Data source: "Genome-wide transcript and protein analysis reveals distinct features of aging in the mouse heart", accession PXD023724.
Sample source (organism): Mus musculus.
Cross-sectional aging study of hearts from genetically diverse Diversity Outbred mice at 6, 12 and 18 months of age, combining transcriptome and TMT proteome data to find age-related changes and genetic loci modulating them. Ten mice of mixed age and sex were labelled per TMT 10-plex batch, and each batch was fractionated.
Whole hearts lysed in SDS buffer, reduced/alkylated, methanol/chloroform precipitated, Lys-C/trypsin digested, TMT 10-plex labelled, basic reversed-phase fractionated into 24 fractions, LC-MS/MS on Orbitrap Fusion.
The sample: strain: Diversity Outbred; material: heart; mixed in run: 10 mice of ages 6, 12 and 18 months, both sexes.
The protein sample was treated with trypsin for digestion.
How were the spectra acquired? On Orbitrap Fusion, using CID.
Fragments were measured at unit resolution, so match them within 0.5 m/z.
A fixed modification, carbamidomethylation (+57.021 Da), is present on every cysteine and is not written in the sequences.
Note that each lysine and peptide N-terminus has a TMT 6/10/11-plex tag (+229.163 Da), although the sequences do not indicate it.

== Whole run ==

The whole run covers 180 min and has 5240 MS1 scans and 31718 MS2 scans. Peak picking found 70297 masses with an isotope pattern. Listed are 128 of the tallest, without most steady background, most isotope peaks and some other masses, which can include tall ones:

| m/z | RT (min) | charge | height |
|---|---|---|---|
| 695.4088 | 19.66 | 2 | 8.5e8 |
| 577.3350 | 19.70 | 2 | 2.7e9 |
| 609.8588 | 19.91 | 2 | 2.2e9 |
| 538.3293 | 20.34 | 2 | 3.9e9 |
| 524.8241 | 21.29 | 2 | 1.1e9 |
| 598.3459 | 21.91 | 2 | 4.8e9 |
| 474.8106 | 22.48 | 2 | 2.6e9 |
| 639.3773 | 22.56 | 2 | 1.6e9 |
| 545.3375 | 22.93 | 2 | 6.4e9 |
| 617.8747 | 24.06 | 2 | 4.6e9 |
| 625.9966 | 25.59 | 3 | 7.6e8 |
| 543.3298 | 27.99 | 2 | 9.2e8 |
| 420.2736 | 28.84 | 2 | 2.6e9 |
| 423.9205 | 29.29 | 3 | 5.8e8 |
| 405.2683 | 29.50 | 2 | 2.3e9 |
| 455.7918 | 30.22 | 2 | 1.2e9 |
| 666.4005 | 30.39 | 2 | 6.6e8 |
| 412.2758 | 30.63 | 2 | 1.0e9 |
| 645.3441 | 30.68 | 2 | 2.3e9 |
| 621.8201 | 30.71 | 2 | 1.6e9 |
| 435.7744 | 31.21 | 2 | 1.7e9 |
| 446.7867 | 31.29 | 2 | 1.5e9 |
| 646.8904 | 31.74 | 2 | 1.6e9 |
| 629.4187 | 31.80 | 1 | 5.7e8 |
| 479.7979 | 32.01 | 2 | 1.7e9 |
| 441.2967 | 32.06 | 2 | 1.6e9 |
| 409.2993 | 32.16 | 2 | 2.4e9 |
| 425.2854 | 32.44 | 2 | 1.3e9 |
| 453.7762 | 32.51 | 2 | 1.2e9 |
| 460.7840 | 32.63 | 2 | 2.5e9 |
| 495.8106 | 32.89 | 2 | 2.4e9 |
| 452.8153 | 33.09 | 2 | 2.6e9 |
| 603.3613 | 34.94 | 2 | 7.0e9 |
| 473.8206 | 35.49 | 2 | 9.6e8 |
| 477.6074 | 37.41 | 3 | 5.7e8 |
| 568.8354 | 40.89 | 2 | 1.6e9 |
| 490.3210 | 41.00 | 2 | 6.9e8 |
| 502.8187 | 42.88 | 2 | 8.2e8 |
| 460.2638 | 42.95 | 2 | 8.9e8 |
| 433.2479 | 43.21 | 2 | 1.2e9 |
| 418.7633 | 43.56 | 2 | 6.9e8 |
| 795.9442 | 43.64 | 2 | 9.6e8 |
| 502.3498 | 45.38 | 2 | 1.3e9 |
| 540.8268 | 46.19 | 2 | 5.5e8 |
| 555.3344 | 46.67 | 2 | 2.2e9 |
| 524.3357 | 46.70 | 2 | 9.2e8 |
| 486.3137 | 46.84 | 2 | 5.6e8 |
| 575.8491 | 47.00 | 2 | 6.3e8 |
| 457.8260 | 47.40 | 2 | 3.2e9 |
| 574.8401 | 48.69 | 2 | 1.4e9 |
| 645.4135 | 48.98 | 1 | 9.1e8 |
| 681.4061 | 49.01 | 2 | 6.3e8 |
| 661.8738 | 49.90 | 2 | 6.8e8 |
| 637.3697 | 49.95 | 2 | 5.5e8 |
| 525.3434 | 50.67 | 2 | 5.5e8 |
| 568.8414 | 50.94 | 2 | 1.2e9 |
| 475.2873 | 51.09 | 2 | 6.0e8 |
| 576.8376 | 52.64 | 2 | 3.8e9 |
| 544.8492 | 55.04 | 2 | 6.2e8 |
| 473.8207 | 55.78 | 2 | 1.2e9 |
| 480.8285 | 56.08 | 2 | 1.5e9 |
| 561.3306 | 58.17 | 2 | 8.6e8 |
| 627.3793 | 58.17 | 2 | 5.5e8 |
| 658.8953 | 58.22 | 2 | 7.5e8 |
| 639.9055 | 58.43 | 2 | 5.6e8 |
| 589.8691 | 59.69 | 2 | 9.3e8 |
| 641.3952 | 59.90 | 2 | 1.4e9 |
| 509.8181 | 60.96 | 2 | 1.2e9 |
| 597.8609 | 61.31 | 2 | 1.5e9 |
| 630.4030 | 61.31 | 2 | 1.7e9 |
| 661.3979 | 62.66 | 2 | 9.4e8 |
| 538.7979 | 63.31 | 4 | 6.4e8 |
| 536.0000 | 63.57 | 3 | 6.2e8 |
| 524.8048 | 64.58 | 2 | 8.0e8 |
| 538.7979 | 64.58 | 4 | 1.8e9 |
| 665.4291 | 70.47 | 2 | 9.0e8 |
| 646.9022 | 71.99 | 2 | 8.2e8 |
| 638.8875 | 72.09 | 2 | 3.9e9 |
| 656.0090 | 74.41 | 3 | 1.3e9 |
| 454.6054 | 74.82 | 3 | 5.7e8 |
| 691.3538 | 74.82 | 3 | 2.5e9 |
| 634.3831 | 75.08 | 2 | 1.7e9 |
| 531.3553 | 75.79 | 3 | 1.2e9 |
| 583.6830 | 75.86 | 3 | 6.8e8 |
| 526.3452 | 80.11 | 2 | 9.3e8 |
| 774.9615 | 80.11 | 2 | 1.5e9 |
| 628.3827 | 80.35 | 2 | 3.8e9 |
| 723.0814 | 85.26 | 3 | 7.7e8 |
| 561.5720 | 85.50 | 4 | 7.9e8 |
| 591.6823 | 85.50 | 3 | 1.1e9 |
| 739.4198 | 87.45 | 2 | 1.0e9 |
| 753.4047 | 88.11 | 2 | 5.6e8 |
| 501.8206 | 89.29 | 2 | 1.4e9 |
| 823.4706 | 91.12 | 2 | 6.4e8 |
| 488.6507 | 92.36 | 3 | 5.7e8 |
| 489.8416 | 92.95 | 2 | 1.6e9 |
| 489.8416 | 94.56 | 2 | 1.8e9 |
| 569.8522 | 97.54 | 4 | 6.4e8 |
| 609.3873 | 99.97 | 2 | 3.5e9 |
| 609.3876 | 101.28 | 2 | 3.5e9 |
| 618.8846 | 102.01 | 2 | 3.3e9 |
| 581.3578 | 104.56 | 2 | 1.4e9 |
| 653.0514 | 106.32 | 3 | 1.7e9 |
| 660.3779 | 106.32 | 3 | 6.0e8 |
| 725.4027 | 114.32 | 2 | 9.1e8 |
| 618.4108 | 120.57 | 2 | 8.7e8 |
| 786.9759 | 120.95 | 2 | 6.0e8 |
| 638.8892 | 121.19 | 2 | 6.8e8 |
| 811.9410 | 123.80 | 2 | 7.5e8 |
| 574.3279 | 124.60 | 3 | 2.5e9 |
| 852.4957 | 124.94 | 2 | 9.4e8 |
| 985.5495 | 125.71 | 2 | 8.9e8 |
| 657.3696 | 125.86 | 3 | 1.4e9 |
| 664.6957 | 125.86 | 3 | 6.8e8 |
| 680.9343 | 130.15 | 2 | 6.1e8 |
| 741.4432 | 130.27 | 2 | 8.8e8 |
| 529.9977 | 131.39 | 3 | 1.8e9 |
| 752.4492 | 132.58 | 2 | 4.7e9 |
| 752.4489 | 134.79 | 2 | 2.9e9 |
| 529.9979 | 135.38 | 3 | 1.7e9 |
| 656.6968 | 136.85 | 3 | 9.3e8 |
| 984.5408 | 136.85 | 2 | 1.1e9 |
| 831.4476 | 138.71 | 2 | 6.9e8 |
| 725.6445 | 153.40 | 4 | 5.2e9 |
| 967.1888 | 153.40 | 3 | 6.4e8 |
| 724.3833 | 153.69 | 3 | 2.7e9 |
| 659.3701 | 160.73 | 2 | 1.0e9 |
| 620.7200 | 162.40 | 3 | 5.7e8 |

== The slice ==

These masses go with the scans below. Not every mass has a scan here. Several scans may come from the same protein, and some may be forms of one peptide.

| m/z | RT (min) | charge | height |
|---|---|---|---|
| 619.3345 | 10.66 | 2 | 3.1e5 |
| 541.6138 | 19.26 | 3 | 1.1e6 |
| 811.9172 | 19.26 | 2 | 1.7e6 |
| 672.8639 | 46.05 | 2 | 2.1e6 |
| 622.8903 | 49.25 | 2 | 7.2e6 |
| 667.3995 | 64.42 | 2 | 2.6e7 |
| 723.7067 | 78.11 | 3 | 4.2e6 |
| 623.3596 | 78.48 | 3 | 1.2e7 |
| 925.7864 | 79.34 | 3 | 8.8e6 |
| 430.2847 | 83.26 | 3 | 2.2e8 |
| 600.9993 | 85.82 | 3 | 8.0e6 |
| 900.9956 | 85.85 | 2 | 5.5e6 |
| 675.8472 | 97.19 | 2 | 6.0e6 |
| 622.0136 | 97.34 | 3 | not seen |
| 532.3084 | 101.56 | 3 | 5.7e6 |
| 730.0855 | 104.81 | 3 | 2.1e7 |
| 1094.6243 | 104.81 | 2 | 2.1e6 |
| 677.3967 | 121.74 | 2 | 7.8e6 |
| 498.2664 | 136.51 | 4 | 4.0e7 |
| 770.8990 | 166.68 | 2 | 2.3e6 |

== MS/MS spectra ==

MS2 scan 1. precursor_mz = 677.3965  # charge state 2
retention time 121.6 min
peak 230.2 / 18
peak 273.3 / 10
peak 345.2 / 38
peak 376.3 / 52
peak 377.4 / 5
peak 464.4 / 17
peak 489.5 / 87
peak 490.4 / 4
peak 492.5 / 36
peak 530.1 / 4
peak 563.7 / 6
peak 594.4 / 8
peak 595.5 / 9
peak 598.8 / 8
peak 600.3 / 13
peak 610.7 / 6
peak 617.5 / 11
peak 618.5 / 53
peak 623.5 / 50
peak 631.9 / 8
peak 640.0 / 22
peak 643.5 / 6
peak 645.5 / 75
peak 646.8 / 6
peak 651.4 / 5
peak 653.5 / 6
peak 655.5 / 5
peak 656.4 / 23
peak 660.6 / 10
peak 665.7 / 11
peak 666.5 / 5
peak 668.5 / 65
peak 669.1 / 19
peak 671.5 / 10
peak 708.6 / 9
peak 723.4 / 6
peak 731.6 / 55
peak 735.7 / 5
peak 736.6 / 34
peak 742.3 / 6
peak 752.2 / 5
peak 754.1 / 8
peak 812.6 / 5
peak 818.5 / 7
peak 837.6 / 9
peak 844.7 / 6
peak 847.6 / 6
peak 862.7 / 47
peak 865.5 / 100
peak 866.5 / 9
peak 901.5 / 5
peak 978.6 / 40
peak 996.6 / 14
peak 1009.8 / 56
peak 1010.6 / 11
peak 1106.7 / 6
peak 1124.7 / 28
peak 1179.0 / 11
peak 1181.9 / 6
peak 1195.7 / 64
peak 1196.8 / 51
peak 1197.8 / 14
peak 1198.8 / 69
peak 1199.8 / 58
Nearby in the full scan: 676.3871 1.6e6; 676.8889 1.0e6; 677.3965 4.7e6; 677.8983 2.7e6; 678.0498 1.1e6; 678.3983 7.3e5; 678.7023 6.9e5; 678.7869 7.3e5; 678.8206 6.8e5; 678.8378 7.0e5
Peak labels: 376.3 y1; 489.5 y2; 618.5 y3; 731.6 y4; 862.7 y5; 1009.8 y6; 345.2 b1; 492.5 b2; 623.5 b3; 736.6 b4; 865.5 b5; 978.6 b6; 844.7 y5-H2O; 847.6 b5-H2O; 464.4 a2; 595.5 a3; 708.6 a4; 837.6 a5; 668.5 parent-H2O(2+); 377.4 y1 13C; 490.4 y2 13C; 866.5 b5 13C; 1010.6 y6 13C
Call: DFMLELK (firm, 99%)

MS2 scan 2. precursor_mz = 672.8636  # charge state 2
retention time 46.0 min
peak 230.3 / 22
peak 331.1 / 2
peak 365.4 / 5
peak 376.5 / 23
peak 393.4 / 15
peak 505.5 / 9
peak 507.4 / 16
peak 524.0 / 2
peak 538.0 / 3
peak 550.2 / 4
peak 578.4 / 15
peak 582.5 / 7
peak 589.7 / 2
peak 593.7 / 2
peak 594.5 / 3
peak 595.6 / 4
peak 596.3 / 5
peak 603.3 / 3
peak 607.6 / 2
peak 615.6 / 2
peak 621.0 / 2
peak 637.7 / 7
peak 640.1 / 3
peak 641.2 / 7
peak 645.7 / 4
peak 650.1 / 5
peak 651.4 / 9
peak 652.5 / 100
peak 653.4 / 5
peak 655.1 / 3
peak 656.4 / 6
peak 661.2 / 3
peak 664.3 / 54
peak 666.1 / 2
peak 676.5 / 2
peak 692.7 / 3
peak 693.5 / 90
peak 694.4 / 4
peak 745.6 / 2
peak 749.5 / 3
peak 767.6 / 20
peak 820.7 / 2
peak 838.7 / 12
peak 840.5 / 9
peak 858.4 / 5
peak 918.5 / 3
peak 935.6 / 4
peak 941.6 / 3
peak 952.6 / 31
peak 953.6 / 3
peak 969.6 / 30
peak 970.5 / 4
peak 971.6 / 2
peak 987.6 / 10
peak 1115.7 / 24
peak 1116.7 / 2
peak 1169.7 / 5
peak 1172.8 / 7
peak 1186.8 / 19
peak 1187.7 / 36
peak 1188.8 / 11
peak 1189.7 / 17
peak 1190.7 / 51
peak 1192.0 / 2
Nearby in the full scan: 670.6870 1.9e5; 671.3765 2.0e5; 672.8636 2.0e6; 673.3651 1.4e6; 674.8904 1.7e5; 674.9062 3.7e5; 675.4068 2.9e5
Peak labels: 376.5 y1; 505.5 y2; 652.5 y3; 767.6 y4; 838.7 y5; 952.6 y6; 393.4 b1; 507.4 b2; 578.4 b3; 693.5 b4; 840.5 b5; 969.6 b6; 749.5 y4-H2O; 820.7 y5-H2O; 935.6 y6-NH3; 676.5 b4-NH3; 365.4 a1; 941.6 a6; 664.3 parent-H2O(2+); 653.4 y3 13C; 694.4 b4 13C; 953.6 y6 13C; 970.5 b6 13C
Call: YNADFEK (firm, 99%)

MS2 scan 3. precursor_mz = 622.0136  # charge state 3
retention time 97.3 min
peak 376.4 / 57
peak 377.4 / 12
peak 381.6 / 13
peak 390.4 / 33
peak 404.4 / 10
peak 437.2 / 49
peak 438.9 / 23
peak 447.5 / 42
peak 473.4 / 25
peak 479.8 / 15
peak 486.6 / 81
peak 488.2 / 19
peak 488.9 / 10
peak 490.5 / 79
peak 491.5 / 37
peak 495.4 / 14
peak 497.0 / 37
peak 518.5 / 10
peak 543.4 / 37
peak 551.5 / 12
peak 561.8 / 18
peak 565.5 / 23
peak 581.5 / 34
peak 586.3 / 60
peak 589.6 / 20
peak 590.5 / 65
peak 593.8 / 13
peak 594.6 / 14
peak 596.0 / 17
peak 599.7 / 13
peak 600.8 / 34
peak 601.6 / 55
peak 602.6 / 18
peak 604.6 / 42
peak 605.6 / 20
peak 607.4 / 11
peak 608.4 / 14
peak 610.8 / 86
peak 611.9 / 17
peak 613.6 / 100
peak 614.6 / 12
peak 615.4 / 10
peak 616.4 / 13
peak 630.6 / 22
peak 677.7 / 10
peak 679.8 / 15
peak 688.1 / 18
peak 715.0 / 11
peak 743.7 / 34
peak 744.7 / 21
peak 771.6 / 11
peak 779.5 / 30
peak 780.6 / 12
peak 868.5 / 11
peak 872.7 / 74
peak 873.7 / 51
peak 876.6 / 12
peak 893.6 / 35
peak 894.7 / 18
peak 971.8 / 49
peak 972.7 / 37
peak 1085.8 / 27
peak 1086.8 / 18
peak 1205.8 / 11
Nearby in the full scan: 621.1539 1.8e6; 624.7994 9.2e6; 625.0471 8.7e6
Peak labels: 376.4 y1; 490.5 y2; 779.5 y4; 390.4 y4(2+); 893.6 y5; 447.5 y5(2+); 497.0 y6(2+); 630.6 b4; 743.7 b5; 872.7 b6; 437.2 b6(2+); 971.8 b7; 486.6 b7(2+); 1085.8 b8; 543.4 b8(2+); 688.1 b10(2+); 473.4 y2-NH3; 616.4 parent-H2O(3+); 377.4 y1 13C; 744.7 b5 13C; 780.6 y4 13C; 873.7 b6 13C; 894.7 y5 13C; 972.7 b7 13C; 1086.8 b8 13C
Call: VTSLLEVNCENK (firm, 99%)

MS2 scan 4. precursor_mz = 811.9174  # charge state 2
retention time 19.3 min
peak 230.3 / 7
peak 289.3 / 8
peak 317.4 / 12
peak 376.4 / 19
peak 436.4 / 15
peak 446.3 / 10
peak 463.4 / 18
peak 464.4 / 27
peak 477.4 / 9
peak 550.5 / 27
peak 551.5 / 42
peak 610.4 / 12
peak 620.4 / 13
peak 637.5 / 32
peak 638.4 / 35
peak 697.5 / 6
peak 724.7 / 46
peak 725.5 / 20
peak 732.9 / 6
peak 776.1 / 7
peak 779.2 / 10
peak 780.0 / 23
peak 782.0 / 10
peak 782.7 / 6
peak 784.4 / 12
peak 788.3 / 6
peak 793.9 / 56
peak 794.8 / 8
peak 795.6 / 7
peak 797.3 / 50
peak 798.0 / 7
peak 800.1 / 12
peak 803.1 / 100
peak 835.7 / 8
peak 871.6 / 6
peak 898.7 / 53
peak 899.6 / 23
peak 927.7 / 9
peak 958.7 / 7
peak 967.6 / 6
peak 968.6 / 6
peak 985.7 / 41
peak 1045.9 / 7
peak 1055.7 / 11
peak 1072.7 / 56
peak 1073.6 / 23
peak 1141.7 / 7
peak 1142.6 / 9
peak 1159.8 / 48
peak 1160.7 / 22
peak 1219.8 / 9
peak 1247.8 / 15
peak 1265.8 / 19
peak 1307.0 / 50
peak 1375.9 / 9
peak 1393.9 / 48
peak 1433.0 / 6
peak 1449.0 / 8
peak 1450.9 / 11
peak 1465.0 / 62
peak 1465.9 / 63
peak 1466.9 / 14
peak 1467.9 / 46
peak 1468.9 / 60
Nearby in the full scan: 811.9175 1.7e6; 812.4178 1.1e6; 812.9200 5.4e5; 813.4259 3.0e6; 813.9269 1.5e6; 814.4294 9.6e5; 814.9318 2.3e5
Peak labels: 376.4 y1; 463.4 y2; 550.5 y3; 637.5 y4; 724.7 y5; 898.7 y7; 985.7 y8; 1072.7 y9; 1159.8 y10; 1307.0 y11; 317.4 b1; 464.4 b2; 551.5 b3; 638.4 b4; 1160.7 b10; 1247.8 b11; 967.6 y8-H2O; 1141.7 y10-H2O; 289.3 a1; 436.4 a2; 610.4 a4; 697.5 a5; 871.6 a7; 958.7 a8; 620.4 b4-H2O or y4-NH3; 1055.7 y9-NH3 or b9-H2O; 803.1 parent-H2O(2+)
Call: SFSSSSSSSSSK (firm, 99%)

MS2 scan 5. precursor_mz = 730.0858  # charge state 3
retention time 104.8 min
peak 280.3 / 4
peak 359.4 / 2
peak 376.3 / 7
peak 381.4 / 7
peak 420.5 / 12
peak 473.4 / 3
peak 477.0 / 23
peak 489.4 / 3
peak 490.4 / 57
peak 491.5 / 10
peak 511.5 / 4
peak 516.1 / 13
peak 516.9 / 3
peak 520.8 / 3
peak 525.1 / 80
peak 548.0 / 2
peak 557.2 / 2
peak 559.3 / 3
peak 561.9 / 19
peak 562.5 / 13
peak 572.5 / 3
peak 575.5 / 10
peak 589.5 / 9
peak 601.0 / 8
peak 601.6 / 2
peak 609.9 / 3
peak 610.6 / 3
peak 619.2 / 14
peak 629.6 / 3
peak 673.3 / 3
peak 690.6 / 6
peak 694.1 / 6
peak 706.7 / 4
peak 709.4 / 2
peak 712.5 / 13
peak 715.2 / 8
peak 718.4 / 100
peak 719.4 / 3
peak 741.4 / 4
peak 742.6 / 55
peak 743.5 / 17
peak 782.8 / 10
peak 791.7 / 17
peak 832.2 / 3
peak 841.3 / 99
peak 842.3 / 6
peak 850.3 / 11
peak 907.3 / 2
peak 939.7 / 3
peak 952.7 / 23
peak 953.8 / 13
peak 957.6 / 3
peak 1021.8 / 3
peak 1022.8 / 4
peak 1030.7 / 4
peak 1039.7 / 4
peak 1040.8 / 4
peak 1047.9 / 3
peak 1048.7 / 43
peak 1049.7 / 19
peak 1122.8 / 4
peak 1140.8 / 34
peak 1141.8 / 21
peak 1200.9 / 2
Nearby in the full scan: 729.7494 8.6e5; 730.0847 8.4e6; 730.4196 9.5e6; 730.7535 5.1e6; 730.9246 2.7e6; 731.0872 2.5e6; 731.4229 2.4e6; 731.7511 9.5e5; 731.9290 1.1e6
Peak labels: 376.3 y1; 490.4 y2; 589.5 y3; 690.6 y4; 1048.7 y7; 525.1 y7(2+); 575.5 y8(2+); 619.2 y9(2+); 629.6 b5; 742.6 b6; 420.5 b7(2+); 952.7 b8; 477.0 b8(2+); 1039.7 b9; 1140.8 b10; 850.3 b15(2+); 359.4 y1-NH3; 1030.7 y7-H2O; 715.2 y11-H2O(2+); 1021.8 b9-H2O; 511.5 b9-H2O(2+); 1122.8 b10-H2O; 561.9 b10-H2O(2+); 841.3 b15-H2O(2+); 791.7 b14-H2O(2+) or y5; 491.5 y2 13C; 743.5 b6 13C; 953.8 b8 13C; 1049.7 y7 13C; 1141.8 b10 13C
Call: TLGAGLPISTPCTTVNK (firm, 99%)

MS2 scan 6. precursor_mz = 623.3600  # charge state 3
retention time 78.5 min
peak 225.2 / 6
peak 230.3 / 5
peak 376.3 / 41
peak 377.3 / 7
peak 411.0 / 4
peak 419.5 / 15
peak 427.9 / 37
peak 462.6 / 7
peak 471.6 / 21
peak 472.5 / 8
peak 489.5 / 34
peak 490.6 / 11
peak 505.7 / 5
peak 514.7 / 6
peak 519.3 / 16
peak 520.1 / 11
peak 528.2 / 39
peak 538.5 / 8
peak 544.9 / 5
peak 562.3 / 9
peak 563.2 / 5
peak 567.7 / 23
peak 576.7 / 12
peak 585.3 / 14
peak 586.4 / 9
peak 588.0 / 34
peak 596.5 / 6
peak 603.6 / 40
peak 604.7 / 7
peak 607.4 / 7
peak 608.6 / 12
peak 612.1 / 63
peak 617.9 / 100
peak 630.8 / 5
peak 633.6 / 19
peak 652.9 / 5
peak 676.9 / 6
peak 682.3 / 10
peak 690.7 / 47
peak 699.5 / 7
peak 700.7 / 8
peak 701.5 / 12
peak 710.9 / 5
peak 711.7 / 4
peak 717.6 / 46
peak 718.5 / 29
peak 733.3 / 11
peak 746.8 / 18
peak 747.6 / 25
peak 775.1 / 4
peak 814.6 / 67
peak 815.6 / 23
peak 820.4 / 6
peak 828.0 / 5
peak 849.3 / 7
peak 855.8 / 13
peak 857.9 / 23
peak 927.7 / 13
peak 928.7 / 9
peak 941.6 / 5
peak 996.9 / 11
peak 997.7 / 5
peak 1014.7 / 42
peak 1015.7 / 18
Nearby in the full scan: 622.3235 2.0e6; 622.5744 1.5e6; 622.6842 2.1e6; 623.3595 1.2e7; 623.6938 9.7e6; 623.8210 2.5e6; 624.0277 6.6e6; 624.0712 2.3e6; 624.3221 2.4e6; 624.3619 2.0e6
Peak labels: 376.3 y1; 489.5 y2; 603.6 y3; 717.6 y4; 427.9 y5(2+); 941.6 y6; 471.6 y6(2+); 528.2 y7(2+); 585.3 y8(2+); 814.6 b5; 927.7 b6; 1014.7 b7; 633.6 b9(2+); 690.7 b10(2+); 746.8 b11(2+); 576.7 b8(2+) or y8-H2O(2+); 377.3 y1 13C; 490.6 y2 13C; 604.7 y3 13C; 815.6 b5 13C; 928.7 b6 13C; 1015.7 b7 13C
Call: LENLDLSHNNLK (firm, 99%)

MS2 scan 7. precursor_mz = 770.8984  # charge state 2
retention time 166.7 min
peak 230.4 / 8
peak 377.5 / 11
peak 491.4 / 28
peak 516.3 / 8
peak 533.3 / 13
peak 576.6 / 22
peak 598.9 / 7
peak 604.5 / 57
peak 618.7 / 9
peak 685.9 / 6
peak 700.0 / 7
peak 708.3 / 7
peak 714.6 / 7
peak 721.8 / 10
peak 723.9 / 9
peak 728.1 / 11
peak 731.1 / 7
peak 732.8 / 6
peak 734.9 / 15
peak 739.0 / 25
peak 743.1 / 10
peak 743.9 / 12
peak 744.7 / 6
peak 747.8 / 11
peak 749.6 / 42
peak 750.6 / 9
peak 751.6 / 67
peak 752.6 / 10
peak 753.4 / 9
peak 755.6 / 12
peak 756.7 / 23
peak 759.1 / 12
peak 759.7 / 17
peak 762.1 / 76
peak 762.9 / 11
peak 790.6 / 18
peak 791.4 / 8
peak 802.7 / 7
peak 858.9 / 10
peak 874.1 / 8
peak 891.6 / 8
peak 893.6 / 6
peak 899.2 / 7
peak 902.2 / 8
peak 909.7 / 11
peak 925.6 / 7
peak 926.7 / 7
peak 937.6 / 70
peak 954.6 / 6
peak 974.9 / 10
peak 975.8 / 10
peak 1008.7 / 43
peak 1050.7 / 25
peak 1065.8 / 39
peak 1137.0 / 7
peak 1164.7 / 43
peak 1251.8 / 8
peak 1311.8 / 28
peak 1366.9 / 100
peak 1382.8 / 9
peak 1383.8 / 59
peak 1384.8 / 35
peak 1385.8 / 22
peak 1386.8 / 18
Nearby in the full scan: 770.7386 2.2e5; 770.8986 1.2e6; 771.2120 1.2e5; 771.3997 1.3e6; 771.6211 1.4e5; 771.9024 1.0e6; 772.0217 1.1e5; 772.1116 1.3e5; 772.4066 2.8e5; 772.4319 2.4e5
Peak labels: 533.3 y4; 790.6 y6; 937.6 y7; 1050.7 y8; 1164.7 y9; 377.5 b1; 491.4 b2; 751.6 b4; 1008.7 b6; 1065.8 b7; 1251.8 b8; 1366.9 b9; 516.3 y4-NH3; 576.6 a3; 604.5 y5 or b3; 762.1 parent-H2O(2+); 752.6 b4 13C; 791.4 y6 13C
Call: FNLFWAGWDR (firm, 99%)

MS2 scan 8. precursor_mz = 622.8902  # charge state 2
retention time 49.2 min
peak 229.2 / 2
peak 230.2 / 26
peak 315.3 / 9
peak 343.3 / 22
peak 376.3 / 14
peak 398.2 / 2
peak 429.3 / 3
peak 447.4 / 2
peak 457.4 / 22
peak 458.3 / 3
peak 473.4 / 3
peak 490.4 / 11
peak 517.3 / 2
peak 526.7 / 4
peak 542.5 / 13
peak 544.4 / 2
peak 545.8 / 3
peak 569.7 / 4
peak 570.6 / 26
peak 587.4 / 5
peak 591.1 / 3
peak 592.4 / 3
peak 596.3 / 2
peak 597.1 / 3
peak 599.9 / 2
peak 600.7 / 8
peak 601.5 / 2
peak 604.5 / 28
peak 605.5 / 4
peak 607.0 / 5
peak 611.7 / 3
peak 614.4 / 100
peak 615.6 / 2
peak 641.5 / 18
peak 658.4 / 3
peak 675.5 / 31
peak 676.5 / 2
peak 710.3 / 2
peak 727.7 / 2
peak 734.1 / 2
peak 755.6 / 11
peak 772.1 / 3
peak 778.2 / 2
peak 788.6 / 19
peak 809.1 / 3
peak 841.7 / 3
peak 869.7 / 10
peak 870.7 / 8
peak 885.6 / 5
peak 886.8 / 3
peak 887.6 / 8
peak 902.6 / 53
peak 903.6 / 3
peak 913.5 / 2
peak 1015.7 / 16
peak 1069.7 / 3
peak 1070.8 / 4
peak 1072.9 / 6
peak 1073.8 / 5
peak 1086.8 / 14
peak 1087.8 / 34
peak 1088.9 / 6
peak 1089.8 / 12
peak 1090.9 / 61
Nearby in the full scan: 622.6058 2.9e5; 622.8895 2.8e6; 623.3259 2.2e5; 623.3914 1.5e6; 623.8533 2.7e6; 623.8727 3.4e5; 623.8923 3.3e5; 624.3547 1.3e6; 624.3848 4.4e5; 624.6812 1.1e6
Peak labels: 376.3 y1; 490.4 y2; 604.5 y3; 675.5 y4; 788.6 y5; 902.6 y6; 343.3 b1; 457.4 b2; 570.6 b3; 641.5 b4; 755.6 b5; 869.7 b6; 473.4 y2-NH3; 587.4 y3-NH3; 658.4 y4-NH3; 885.6 y6-NH3; 315.3 a1; 429.3 a2; 542.5 a3; 841.7 a6; 614.4 parent-H2O(2+); 458.3 b2 13C; 605.5 y3 13C; 676.5 y4 13C; 886.8 y6-NH3 13C; 903.6 y6 13C
Call: LNLANNK (firm, 99%)

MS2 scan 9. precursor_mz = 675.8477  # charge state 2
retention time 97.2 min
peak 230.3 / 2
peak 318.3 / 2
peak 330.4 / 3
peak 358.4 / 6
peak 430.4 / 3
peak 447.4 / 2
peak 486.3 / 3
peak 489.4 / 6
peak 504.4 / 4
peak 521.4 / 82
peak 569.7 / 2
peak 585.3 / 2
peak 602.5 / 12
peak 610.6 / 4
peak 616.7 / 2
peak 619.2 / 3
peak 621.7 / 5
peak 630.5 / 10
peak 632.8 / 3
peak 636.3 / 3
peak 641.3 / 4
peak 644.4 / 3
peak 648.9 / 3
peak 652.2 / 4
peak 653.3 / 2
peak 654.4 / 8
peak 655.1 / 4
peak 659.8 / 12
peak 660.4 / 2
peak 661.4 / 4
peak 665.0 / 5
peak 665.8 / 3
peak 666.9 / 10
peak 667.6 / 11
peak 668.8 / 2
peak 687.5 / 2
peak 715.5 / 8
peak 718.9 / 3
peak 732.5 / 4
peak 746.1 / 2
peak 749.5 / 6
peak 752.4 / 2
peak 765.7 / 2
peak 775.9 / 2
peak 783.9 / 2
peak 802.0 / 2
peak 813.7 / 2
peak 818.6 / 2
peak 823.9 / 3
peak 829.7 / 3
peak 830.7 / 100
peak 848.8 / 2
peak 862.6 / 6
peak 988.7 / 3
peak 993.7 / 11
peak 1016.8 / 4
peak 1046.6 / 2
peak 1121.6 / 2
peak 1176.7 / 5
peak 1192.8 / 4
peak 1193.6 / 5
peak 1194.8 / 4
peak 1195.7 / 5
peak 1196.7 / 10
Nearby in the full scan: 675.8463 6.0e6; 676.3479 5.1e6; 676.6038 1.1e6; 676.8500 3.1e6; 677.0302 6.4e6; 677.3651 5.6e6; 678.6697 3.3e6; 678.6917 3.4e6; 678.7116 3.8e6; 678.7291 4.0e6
Peak labels: 521.4 y3; 636.3 y4; 749.5 y5; 862.6 y6; 993.7 y7; 358.4 b1; 489.4 b2; 602.5 b3; 715.5 b4; 830.7 b5; 1016.8 b6; 1176.7 b7; 318.3 y2-NH3; 504.4 y3-NH3; 732.5 y5-NH3; 813.7 b5-NH3; 330.4 a1; 988.7 a6; 666.9 parent-H2O(2+)
Call: QMLLDWCR (firm, 99%)

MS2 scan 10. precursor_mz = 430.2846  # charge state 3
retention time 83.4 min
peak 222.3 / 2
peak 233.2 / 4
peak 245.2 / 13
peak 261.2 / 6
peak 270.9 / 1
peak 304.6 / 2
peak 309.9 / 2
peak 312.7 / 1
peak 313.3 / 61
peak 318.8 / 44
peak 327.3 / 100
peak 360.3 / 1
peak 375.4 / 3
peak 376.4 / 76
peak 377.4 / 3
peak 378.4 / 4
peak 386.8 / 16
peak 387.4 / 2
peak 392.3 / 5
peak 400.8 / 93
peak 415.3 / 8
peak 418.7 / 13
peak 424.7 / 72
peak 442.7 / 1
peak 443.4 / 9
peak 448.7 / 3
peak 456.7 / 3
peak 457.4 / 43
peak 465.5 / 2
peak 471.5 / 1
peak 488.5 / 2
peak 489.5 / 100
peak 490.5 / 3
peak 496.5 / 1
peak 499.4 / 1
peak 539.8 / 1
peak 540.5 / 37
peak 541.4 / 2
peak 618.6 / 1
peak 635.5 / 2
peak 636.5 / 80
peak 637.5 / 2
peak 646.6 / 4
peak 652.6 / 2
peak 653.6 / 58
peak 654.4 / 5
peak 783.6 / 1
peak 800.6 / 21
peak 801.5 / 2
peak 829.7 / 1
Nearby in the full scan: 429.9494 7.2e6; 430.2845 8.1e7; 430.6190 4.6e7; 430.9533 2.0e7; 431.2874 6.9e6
Peak labels: 376.4 y1; 489.5 y2; 245.2 y2(2+); 636.5 y3; 653.6 b4; 800.6 b5; 400.8 b5(2+); 457.4 b6(2+); 635.5 b4-H2O; 327.3 b1 or b4(2+); 424.7 parent-H2O(3+); 377.4 y1 13C; 490.5 y2 13C; 637.5 y3 13C; 654.4 b4 13C; 801.5 b5 13C
Call: PLNVFIK (tentative, 40%); alternatively IVPNFIK (speculative, 20%); alternatively something else (tentative, 40%)
Another sequence also explains some of the peaks.

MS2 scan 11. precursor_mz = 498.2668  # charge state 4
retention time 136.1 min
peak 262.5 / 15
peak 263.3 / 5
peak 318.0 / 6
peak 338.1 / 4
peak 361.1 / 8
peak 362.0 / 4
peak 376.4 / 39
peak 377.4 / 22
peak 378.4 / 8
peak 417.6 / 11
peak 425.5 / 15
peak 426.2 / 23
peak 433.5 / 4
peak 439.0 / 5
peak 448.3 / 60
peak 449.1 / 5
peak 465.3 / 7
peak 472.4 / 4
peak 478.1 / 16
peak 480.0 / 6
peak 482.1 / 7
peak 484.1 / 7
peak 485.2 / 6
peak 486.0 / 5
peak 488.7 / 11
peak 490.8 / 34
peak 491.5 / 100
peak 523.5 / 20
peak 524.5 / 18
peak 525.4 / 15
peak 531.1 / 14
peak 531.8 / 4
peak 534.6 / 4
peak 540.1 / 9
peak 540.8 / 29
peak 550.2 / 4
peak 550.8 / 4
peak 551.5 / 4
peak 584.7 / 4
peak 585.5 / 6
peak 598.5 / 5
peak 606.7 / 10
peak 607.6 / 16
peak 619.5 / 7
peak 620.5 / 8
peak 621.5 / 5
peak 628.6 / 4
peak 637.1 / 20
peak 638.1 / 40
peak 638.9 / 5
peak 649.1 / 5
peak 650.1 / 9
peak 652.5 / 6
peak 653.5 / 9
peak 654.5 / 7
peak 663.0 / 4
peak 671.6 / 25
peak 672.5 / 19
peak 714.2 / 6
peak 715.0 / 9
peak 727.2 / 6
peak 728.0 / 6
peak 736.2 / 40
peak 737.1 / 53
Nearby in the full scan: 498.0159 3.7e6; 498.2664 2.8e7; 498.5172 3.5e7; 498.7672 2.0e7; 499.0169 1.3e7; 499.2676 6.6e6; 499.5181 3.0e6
Peak labels: nothing assigned
Call: unassigned

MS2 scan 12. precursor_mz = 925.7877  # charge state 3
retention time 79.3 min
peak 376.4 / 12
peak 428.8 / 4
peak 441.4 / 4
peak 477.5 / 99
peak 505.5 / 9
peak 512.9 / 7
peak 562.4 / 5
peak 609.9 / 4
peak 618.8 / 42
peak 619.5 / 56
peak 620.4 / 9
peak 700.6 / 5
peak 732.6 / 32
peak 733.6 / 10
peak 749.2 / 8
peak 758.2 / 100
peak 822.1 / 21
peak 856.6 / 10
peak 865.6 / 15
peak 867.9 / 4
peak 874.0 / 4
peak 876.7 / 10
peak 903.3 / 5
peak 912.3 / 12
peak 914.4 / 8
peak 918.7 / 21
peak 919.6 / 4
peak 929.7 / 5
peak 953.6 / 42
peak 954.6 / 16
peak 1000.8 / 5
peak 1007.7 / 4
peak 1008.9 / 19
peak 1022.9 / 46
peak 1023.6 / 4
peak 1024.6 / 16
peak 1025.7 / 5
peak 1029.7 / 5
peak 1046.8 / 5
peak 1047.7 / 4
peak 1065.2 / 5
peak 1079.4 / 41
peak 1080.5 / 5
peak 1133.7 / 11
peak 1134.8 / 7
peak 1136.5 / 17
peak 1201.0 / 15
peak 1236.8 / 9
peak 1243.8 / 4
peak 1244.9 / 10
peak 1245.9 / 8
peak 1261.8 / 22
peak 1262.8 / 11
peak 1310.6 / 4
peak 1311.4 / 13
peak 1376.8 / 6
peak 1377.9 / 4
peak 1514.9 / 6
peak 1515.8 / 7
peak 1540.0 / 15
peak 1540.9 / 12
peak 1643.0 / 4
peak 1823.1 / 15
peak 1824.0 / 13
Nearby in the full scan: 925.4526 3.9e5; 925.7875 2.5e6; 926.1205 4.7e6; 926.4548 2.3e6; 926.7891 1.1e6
Peak labels: 376.4 y1; 505.5 y2; 619.5 y3; 732.6 y4; 918.7 y5; 1046.8 y6; 1133.7 y7; 1261.8 y8; 1376.8 y9; 1540.0 y10; 876.7 y12(2+); 1823.1 y13; 912.3 y13(2+); 953.6 b6; 477.5 b6(2+); 1024.6 b7; 512.9 b7(2+); 1236.8 b9; 618.8 b9(2+); 700.6 b10(2+); 1514.9 b11; 758.2 b11(2+); 1643.0 b12; 822.1 b12(2+); 865.6 b13(2+); 929.7 b14(2+); 1022.9 b15(2+); 1079.4 b16(2+); 1136.5 b17(2+); 1201.0 b18(2+); 1029.7 y6-NH3; 1243.8 y8-H2O; 1244.9 y8-NH3; 903.3 y13-H2O(2+); 1007.7 b7-NH3; 609.9 b9-H2O(2+); 749.2 b11-H2O(2+); 856.6 b13-H2O(2+); 620.4 y3 13C; 733.6 y4 13C; 919.6 y5 13C; 954.6 b6 13C; 1025.7 b7 13C; 1047.7 y6 13C; 1134.8 y7 13C; 1245.9 y8-NH3 13C; 1262.8 y8 13C; 1377.9 y9 13C; 1515.8 b11 13C; 1540.9 y10 13C; 1824.0 y13 13C
Call: RYTMGDAPDYDQSQWLNEK (firm, 99%)

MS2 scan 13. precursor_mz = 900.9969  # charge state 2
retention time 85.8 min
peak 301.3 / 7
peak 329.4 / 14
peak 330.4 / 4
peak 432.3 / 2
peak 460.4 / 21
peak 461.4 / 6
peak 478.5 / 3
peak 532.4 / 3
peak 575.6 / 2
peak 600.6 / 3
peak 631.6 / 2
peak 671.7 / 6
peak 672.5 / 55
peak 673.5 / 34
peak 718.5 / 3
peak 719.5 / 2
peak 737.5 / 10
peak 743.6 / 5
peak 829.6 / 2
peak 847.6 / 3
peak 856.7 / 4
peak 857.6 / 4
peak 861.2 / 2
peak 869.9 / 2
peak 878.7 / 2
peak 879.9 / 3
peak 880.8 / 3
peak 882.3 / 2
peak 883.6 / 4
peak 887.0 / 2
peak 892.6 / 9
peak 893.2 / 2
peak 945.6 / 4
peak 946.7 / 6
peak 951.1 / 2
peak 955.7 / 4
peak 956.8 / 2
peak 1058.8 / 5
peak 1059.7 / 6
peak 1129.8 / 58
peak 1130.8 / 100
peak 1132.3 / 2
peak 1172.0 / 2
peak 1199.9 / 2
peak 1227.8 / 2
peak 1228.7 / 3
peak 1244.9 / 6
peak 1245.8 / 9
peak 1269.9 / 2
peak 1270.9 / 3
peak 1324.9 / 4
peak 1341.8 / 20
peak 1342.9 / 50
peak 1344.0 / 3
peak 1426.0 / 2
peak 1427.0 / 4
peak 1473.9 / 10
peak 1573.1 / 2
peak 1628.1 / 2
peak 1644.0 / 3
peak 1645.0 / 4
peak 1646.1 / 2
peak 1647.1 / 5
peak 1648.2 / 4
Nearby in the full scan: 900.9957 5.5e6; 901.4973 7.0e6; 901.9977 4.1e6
Peak labels: 532.4 y6; 718.5 y8; 945.6 y10; 1058.8 y11; 1129.8 y12; 1244.9 y13; 1341.8 y14; 671.7 y14(2+); 329.4 b1; 460.4 b2; 672.5 b4; 743.6 b5; 856.7 b6; 955.7 b7; 1269.9 b10; 1426.0 b12; 829.6 y9-NH3; 1227.8 y13-NH3; 1324.9 y14-NH3; 301.3 a1; 432.3 a2; 461.4 b2 13C; 956.8 b7 13C
Call: VMPN(+0.98)AIVQSVGVSGGR (firm, 99%)

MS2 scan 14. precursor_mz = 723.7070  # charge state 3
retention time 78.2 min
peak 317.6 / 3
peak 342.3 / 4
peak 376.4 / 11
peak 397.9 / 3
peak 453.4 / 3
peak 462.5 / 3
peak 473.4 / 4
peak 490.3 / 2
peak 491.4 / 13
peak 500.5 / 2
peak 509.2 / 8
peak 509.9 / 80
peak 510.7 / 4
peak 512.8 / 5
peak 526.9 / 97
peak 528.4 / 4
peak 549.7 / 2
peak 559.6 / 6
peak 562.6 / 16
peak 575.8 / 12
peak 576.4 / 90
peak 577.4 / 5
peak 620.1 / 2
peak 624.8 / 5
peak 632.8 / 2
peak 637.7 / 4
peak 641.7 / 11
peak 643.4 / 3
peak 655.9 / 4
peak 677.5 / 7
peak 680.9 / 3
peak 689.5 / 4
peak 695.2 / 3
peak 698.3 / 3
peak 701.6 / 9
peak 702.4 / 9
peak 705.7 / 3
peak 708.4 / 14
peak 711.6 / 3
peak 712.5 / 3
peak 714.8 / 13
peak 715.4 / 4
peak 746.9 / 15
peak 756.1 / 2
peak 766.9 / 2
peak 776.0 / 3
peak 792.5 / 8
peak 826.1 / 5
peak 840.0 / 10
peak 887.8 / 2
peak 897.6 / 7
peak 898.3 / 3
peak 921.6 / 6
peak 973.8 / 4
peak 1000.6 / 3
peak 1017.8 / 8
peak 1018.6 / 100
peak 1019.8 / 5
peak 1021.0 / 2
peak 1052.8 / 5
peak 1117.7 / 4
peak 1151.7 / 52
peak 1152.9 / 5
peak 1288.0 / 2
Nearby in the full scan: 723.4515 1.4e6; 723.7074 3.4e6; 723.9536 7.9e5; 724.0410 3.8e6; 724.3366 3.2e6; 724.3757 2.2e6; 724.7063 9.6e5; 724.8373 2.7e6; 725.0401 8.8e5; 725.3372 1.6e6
Peak labels: 376.4 y1; 491.4 y2; 677.5 y3; 792.5 y4; 921.6 y5; 1018.6 y6; 509.9 y6(2+); 1117.7 y7; 708.4 b4; 526.9 b7(2+); 1151.7 b8; 576.4 b8(2+); 689.5 b10(2+); 746.9 b11(2+); 840.0 b12(2+); 897.6 b13(2+); 473.4 y2-H2O; 1000.6 y6-H2O; 1152.9 b8 13C
Call: PHLMSQEVPEDWDK (firm, 99%)

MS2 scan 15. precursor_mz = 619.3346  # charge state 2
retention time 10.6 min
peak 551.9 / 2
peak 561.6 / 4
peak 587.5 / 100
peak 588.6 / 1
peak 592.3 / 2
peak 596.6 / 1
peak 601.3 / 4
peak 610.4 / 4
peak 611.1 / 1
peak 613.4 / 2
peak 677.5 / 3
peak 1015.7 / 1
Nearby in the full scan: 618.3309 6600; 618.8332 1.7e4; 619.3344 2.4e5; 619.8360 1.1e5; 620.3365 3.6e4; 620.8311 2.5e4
Peak labels: 561.6 y3; 677.5 b4; 610.4 parent-H2O(2+)
Call: AM(+15.99)NDQGK (tentative, 60%); alternatively something else (tentative, 40%)

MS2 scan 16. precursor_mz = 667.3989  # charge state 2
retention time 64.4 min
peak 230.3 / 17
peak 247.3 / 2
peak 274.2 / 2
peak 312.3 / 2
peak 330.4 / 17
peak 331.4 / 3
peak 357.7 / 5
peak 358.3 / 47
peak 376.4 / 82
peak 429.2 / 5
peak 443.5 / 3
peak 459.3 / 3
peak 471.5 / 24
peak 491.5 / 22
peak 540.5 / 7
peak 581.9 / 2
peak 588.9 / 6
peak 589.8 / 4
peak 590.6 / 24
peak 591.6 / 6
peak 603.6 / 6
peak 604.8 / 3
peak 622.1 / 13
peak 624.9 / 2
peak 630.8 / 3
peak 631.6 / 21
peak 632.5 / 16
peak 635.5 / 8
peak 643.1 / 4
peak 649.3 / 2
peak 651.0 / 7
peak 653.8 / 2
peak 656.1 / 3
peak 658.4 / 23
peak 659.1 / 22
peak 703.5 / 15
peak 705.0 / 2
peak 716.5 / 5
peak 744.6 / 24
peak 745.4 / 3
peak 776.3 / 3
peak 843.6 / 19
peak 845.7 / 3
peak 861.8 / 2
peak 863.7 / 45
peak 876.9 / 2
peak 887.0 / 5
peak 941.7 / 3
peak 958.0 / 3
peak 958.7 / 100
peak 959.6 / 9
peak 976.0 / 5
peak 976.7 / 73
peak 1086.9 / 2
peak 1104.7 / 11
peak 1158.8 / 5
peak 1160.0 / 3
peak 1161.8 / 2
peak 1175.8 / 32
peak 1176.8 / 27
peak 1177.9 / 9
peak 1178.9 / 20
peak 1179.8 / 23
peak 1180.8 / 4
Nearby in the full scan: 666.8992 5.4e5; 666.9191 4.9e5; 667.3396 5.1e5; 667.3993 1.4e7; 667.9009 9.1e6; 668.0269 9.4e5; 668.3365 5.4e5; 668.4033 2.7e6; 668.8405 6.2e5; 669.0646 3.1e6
Peak labels: 376.4 y1; 491.5 y2; 590.6 y3; 703.5 y4; 863.7 y5; 976.7 y6; 358.3 b1; 471.5 b2; 631.6 b3; 744.6 b4; 843.6 b5; 958.7 b6; 845.7 y5-H2O; 941.7 b6-NH3; 330.4 a1; 443.5 a2; 603.6 a3; 716.5 a4; 658.4 parent-H2O(2+); 591.6 y3 13C; 745.4 b4 13C; 959.6 b6 13C
Call: QICIVDK (firm, 99%)

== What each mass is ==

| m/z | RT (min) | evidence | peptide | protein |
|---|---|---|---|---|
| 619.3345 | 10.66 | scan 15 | AM(+15.99)NDQGK (uncertain) | Ptges2, if the peptide is right |
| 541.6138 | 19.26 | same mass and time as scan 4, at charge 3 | SFSSSSSSSSSK | Smtn |
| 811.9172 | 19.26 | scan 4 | SFSSSSSSSSSK | Smtn |
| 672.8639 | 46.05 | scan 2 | YNADFEK | Gstm7 |
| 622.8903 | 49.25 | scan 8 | LNLANNK | Gp1ba |
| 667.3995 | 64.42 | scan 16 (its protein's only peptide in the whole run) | QICIVDK | Tecrl (rests on one peptide) |
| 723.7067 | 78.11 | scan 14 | PHLMSQEVPEDWDK | P4hb |
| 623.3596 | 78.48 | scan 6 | LENLDLSHNNLK | Gp1ba |
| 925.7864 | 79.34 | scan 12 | RYTMGDAPDYDQSQWLNEK | Gstm7 |
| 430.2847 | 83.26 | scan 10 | PLNVFIK (only a guess) | - |
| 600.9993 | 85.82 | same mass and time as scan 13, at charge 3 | VMPN(+0.98)AIVQSVGVSGGR | Aifm1 |
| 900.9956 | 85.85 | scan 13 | VMPN(+0.98)AIVQSVGVSGGR | Aifm1 |
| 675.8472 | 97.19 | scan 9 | QMLLDWCR | Smtn |
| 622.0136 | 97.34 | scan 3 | VTSLLEVNCENK | Gp1ba |
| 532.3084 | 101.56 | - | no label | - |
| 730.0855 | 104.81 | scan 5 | TLGAGLPISTPCTTVNK | Acat1 |
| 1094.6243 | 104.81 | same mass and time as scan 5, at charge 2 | TLGAGLPISTPCTTVNK | Acat1 |
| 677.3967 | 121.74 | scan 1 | DFMLELK | Gbp6 (or a close relative) |
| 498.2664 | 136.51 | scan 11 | no label | - |
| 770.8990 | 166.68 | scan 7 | FNLFWAGWDR | Protease 1 (P15636) of Achromobacter lyticus, a contaminant |

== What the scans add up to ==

- Scans 2 and 12: 2 peptides of Glutathione S-transferase Mu 7 (Gstm7, Q80W21). These scans cover residues 32-50 and 116-122 of its 218 residues.
- Scans 3, 6 and 8: 3 peptides of Platelet glycoprotein Ib alpha chain (Gp1ba, O35930). These scans cover residues 25-36, 95-106 and 169-175 of its 734 residues.
- Scans 4 and 9: 2 peptides of Smoothelin (Smtn, Q921U8). These scans cover residues 711-722 and 809-816 of its 923 residues.